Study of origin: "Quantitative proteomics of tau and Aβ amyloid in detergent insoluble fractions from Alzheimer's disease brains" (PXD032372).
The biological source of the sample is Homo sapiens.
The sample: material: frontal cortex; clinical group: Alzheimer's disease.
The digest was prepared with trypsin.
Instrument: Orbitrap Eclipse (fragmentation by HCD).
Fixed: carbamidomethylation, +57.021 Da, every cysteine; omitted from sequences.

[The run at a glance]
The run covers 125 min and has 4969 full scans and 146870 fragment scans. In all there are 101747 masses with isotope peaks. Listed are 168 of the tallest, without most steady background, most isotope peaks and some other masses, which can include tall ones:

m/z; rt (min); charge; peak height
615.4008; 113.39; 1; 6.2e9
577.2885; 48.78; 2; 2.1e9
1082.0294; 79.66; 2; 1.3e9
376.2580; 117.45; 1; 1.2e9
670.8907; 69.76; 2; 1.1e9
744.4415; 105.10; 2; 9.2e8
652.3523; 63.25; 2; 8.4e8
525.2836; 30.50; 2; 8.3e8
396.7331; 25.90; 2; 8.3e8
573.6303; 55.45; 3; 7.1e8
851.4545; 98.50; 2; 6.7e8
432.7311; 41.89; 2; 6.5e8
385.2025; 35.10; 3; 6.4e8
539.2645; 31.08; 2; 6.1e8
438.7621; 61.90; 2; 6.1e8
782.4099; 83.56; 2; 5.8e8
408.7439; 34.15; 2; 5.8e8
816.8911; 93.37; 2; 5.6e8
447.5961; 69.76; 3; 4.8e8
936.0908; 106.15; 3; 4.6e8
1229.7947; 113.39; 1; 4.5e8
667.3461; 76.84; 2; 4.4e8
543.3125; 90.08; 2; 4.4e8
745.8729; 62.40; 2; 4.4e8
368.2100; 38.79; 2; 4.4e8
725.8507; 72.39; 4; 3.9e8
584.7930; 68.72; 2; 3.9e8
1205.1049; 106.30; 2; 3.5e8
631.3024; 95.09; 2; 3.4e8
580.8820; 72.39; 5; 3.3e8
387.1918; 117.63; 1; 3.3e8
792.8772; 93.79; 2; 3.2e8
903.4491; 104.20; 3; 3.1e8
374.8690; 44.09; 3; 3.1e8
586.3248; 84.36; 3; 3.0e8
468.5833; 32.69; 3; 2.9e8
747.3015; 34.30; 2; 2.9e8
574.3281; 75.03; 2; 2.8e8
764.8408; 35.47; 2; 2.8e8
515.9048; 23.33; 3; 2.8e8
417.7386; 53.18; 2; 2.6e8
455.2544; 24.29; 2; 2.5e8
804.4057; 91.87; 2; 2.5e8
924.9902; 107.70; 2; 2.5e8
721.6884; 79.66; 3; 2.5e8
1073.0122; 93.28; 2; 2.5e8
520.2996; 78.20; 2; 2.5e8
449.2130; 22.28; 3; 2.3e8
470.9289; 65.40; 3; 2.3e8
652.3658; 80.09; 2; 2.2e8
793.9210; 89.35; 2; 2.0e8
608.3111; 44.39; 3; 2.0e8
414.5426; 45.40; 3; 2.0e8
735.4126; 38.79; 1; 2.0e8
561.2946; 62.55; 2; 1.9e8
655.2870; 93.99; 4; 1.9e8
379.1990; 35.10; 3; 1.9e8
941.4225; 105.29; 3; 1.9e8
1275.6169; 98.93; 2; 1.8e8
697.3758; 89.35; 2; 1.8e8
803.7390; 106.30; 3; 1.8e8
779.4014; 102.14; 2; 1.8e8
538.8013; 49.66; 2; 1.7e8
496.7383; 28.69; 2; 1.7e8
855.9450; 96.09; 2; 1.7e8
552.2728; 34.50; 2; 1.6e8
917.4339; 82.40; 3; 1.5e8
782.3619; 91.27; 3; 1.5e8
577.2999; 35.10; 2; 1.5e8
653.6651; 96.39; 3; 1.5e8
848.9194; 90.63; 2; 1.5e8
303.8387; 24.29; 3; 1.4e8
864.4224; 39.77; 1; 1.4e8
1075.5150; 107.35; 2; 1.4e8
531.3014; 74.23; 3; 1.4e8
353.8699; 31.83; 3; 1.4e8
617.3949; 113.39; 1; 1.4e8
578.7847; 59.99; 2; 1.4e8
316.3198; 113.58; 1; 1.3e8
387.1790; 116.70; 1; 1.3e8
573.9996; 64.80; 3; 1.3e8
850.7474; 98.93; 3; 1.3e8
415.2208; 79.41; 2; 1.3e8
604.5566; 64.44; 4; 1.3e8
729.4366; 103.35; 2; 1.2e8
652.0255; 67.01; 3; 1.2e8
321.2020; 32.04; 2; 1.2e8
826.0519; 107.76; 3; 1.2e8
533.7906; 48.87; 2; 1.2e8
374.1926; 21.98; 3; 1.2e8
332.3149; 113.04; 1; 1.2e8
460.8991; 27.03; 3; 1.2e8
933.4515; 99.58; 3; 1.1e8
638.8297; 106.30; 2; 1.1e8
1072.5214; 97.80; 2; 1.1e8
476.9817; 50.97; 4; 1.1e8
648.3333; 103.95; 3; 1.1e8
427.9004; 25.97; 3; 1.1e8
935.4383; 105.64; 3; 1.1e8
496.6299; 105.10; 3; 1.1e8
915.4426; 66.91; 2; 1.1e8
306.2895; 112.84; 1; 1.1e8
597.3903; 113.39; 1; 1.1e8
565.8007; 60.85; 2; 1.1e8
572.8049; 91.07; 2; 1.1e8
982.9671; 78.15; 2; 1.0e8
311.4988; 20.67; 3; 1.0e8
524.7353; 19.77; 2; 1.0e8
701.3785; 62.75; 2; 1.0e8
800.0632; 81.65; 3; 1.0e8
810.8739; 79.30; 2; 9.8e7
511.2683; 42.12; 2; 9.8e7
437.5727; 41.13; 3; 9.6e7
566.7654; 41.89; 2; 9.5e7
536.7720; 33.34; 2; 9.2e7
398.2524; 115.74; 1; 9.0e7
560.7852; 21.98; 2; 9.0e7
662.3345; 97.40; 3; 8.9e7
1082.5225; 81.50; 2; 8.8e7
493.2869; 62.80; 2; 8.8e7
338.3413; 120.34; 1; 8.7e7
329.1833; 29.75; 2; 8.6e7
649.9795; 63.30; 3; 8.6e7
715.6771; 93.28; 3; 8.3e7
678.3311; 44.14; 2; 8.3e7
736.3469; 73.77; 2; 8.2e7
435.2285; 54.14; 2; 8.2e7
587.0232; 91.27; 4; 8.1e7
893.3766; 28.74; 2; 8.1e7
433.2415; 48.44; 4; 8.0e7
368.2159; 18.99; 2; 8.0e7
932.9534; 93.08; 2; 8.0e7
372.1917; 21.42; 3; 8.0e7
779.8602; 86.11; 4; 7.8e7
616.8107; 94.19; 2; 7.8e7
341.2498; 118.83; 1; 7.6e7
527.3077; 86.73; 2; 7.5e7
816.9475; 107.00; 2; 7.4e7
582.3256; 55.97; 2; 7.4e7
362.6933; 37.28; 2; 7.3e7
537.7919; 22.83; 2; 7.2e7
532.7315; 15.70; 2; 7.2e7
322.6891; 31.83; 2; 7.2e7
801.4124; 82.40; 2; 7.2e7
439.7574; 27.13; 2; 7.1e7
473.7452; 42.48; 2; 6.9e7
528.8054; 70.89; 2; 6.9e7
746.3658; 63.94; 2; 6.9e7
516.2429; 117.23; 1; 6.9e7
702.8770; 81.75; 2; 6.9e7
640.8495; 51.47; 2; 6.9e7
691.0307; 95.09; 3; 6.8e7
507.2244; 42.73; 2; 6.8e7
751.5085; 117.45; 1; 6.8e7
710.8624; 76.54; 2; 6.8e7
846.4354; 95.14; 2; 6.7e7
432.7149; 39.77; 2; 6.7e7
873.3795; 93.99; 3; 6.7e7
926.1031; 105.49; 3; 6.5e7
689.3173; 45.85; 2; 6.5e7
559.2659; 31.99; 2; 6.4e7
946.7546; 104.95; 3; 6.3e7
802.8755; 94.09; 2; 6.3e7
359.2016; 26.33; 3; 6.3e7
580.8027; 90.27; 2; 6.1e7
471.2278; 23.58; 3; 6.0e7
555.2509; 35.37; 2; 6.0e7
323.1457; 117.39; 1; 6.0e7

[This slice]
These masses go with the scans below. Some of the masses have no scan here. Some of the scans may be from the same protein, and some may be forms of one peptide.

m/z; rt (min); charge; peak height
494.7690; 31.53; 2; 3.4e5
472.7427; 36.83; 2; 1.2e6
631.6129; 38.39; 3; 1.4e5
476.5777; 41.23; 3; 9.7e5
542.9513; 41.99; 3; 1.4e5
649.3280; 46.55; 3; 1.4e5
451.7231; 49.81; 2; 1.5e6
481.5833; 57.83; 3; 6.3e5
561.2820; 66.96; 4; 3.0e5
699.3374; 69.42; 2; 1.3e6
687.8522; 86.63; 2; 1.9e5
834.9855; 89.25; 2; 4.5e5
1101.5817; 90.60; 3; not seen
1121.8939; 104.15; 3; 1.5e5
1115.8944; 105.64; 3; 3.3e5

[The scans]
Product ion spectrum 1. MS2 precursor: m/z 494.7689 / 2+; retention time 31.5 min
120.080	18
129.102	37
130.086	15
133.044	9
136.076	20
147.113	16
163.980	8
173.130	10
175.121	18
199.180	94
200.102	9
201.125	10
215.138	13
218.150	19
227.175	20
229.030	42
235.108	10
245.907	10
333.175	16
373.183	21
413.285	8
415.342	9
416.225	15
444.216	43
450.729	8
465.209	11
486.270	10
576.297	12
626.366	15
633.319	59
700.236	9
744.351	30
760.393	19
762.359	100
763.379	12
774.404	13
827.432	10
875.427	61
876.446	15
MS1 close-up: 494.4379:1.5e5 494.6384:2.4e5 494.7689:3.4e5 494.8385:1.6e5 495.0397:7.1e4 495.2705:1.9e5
Candidate: ILEGSGVDAK (prob. 0.99)
Fragment ions:
762.359 y8
199.180 a2
633.319 y7
129.102 y1-18
744.351 y8-18
227.175 b2
218.150 y2
333.175 y3
147.113 y1
130.086 y1-17
576.297 y6
201.125 y2-17

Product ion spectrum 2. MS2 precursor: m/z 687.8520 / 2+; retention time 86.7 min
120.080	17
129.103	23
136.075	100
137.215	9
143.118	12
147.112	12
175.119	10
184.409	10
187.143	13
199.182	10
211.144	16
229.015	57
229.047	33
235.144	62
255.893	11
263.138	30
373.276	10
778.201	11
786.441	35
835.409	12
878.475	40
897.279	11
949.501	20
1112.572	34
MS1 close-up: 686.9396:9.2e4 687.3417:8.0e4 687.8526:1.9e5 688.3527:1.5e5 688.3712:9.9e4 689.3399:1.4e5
Candidate: YVYYYSYLLK (prob. 0.99)
Fragment ions:
136.075 Imm-Y
235.144 a2
786.441 y6
1112.572 y8
263.138 b2
129.103 y1-18
949.501 y7
147.112 y1
373.276 y3

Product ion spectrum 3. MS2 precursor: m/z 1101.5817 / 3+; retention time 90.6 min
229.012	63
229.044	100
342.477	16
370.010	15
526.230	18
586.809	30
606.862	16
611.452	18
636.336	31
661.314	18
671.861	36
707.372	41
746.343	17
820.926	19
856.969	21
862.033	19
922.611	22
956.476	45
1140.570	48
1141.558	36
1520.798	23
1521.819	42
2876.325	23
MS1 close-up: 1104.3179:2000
Candidate: RPPEEPPVAAQVAAQVAAPVALPSPPTPSDGGTK (prob. 0.90)
Fragment ions:
1140.570 y12
956.476 y10
707.372 b14^2+
671.861 b13^2+
636.336 b12^2+
586.809 b11^2+
1520.798 y16
820.926 b16^2+
661.314 y7

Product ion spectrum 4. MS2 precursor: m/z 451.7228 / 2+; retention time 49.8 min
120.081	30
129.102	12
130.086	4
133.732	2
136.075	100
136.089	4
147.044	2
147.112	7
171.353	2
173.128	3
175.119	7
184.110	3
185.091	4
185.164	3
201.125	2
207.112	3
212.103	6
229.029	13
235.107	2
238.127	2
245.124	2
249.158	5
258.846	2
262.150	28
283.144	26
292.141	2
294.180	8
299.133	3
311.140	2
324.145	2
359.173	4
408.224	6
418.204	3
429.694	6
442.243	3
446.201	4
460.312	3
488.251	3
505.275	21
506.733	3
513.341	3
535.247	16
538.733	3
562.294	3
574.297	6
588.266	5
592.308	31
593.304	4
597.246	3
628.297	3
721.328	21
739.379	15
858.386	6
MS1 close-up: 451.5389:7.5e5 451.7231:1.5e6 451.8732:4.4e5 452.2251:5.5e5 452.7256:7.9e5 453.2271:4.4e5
Candidate: YFSPNFK (prob. 0.99)
Fragment ions:
136.075 Imm-Y
592.308 y5
120.081 Imm-F
283.144 a2
505.275 y4
739.379 y6
129.102 y1-18
294.180 y2
147.112 y1
212.103 PN internal
574.297 y5-18
408.224 y3
130.086 y1-17
359.173 PNF internal
446.201 FSPN internal
185.091 SP internal
488.251 y4-17
207.112 FS-28 internal
299.133 SPN internal
235.107 FS internal
311.140 b2

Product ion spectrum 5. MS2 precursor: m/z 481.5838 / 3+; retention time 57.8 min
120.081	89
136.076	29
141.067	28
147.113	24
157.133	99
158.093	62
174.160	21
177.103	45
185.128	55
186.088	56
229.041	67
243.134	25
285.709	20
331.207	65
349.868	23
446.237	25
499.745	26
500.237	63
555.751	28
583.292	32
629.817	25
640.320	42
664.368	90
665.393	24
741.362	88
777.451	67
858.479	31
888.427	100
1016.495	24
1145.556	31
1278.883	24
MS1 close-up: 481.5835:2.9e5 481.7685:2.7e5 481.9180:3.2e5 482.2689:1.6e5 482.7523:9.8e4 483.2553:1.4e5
Candidate: LALEQFTGHDGVR (prob. 0.99)
Fragment ions:
888.427 y8
157.133 a2
120.081 Imm-F
741.362 y7
331.207 y3
500.237 y9-17^2+
158.093 y1-17
185.128 b2
640.320 y6
583.292 y5
499.745 y9-18^2+
243.134 LE internal
446.237 y4
629.817 y11^2+
1016.495 y9

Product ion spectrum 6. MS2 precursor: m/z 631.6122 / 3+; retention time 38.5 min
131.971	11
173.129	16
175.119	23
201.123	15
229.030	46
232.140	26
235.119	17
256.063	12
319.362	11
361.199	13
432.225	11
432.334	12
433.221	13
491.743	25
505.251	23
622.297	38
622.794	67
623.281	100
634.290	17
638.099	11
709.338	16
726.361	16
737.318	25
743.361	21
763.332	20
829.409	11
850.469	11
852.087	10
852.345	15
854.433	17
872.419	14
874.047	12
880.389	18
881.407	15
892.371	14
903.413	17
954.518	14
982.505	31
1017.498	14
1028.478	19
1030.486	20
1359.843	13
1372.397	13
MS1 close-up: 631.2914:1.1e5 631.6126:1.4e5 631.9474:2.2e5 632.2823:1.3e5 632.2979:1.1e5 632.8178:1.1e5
Candidate: SLREEQEEEEEGSWR (prob. 0.99)
Fragment ions:
505.251 y4
175.119 y1
743.361 b6
763.332 y6
903.413 y14^2+
634.290 y5
173.129 a2
201.123 b2
892.371 y7
872.419 b7
361.199 y2

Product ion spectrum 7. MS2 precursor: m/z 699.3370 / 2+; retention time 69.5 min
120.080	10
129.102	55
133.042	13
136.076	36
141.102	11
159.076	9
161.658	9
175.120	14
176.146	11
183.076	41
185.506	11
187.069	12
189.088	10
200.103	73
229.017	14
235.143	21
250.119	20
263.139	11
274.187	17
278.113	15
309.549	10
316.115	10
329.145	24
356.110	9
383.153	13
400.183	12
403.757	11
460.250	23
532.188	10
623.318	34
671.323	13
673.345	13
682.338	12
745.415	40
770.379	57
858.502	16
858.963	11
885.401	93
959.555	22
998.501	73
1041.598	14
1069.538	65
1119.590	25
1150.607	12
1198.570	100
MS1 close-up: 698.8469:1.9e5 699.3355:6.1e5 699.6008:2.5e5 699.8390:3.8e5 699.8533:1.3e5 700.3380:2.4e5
Candidate: AQEALDFYGEVR (prob. 0.99)
Fragment ions:
1198.570 y10
885.401 y7
998.501 y8
200.103 b2
1069.538 y9
770.379 y6
183.076 b2-17
136.076 Imm-Y
623.318 y5
329.145 b3
460.250 y4
274.187 y2
175.120 y1
383.153 b4-17
400.183 b4
120.080 Imm-F

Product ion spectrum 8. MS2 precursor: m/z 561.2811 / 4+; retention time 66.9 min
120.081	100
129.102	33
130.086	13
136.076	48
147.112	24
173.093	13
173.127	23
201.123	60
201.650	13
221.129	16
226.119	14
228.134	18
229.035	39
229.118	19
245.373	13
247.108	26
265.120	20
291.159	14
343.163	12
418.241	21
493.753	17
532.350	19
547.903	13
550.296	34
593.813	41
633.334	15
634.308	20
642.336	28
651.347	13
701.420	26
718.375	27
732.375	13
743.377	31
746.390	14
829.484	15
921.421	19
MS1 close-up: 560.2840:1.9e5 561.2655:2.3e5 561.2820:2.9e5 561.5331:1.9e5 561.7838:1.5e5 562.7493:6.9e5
Candidate: DILHATFEESLDKTSHSVGR (prob. 0.99)
Fragment ions:
120.081 Imm-F
201.123 a2
593.813 y11^2+
550.296 b5
743.377 y7
642.336 y6
418.241 y4
634.308 y17^3+
229.118 b2
493.753 y9^2+
633.334 b6-18
291.159 y8^3+
651.347 b6
173.093 AT internal

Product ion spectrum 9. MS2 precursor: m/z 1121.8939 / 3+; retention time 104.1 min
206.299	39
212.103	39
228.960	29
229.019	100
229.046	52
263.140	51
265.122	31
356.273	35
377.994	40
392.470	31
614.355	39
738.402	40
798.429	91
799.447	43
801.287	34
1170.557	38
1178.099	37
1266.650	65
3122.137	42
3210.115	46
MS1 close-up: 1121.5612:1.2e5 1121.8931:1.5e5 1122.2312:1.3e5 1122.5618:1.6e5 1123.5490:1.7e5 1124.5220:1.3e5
Candidate: HLCTILGDM(ox)LVTQALDSPNPEELPSPEQLK isolated at M+2 (prob. 0.55)
Fragment ions:
798.429 y7
1266.650 y11
738.402 b6
614.355 y5
1170.557 b10

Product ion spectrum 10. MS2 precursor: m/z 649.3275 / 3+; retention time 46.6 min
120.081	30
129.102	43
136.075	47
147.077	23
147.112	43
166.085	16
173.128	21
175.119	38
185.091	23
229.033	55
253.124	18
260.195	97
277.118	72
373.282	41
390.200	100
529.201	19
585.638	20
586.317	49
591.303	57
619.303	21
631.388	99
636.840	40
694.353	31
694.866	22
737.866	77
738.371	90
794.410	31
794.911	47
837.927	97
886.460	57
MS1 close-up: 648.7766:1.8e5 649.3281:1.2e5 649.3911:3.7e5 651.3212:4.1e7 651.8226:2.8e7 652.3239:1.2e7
Candidate: SSPSLSDSYSHLSGRPIR (prob. 0.90)
Fragment ions:
837.927 y15^2+
738.371 y13^2+ 13C
737.866 y13^2+
886.460 y16^2+
591.303 y16^3+
794.911 y14^2+ 13C
136.075 Imm-Y
636.840 y11^2+
175.119 y1
794.410 y14^2+
694.353 y12^2+
147.077 a2

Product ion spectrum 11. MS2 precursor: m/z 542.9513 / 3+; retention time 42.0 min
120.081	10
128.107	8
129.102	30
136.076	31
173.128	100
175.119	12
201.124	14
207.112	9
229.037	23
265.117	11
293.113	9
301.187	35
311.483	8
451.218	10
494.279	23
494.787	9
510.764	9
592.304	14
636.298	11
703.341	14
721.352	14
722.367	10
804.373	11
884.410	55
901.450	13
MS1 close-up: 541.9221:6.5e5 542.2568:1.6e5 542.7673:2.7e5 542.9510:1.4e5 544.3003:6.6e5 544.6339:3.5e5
Candidate: KNLDLAAPTAEEAQR (prob. 0.90)
Fragment ions:
884.410 y8-17
703.341 y6
901.450 y8
175.119 y1
804.373 y7
451.218 y8^2+

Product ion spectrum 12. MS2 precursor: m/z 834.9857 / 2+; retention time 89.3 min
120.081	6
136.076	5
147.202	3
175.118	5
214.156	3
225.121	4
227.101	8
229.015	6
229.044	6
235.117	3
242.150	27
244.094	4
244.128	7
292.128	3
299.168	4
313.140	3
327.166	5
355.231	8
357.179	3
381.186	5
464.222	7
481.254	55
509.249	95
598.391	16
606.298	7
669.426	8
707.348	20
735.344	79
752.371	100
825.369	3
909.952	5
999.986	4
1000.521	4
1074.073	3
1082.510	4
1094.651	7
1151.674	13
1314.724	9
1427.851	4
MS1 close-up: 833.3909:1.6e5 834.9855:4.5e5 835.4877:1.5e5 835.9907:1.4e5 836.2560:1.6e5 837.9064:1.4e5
Candidate: LQLYGPTNIAPIIQK (prob. 0.90)
Fragment ions:
242.150 b2
598.391 y5
1151.674 y11
1314.724 y12
669.426 y6
355.231 b3
1094.651 y10
136.076 Imm-Y
225.121 b2-17
214.156 a2

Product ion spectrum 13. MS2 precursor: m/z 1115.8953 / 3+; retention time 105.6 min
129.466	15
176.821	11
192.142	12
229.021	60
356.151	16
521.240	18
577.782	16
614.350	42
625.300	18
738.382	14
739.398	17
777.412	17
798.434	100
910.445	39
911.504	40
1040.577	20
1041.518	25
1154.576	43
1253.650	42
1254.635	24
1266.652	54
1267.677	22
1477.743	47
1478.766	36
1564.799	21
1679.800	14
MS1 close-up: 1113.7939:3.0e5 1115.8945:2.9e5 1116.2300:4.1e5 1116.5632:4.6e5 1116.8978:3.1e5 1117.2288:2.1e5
Candidate: HLCTILGDMLVTQALDSPNPEELPSPEQLK (prob. 0.90)
Fragment ions:
798.434 y7
1266.652 y11
1477.743 y13
1154.576 b10
1253.650 b11
614.350 y5
911.504 y8
910.445 b8
1564.799 y14
1040.577 y9
625.300 b5
521.240 b9^2+
777.412 b7-18
577.782 b10^2+
1679.800 y15

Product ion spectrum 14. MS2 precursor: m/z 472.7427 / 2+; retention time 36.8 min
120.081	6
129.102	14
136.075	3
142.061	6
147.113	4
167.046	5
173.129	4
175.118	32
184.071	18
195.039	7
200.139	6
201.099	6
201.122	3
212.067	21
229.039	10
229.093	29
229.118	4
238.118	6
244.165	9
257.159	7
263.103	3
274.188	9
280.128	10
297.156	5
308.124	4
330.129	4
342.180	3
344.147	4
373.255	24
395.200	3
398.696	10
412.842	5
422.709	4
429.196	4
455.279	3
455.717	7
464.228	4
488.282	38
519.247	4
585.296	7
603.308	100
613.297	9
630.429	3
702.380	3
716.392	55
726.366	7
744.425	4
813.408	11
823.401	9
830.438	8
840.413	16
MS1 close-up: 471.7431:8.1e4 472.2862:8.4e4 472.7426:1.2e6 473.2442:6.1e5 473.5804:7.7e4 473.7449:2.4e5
Candidate: NNIDDVVR (prob. 0.99)
Fragment ions:
603.308 y5
716.392 y6
488.282 y4
175.118 y1
229.093 b2
373.255 y3
212.067 b2-17
813.408 y7-17
274.188 y2
830.438 y7
257.159 y2-17
585.296 y5-18
201.099 a2
330.129 DDV internal
429.196 DDVV internal
229.118 ID internal
464.228 precursor-17^2+
344.147 IDD internal
342.180 b3
201.122 ID-28 internal

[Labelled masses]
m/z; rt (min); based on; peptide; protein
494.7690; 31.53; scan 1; ILEGSGVDAK; TCAF1
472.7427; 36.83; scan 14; NNIDDVVR; PTEN
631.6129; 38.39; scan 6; SLREEQEEEEEGSWR; GIGYF1
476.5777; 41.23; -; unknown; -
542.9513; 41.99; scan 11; KNLDLAAPTAEEAQR; PLCD3
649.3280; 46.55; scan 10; SSPSLSDSYSHLSGRPIR; GIGYF1
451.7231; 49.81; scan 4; YFSPNFK; PTEN
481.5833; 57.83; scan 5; LALEQFTGHDGVR; TECPR1
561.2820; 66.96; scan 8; DILHATFEESLDKTSHSVGR; GTF3C1
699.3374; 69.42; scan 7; AQEALDFYGEVR; PTEN
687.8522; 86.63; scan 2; YVYYYSYLLK; PTEN
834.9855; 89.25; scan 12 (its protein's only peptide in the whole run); LQLYGPTNIAPIIQK; CPNE4 (rests on one peptide)
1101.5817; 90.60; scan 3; RPPEEPPVAAQVAAQVAAPVALPSPPTPSDGGTK; PLCD3
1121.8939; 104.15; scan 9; HLCTILGDM(ox)LVTQALDSPNPEELPSPEQLK isolated at M+2 (uncertain); PLCD3, if the peptide is right
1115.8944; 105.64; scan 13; HLCTILGDMLVTQALDSPNPEELPSPEQLK; PLCD3

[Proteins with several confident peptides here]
- Scans 2, 4, 7 and 14: 4 peptides of Phosphatidylinositol 3,4,5-trisphosphate 3-phosphatase and dual-specificity protein phosphatase PTEN (PTEN, P60484). These scans cover residues 48-55, 148-159, 174-183 and 336-342 of its 403 residues.
- Scans 3, 11 and 13: 3 peptides of 1-phosphatidylinositol 4,5-bisphosphate phosphodiesterase delta-3 (PLCD3, Q8N3E9). These scans cover residues 11-44, 148-162 and 445-474 of its 789 residues. Scan 9 may belong here too.
- Scans 6 and 10: 2 peptides of GRB10-interacting GYF protein 1 (GIGYF1, O75420). These scans cover residues 200-214 and 862-879 of its 1035 residues.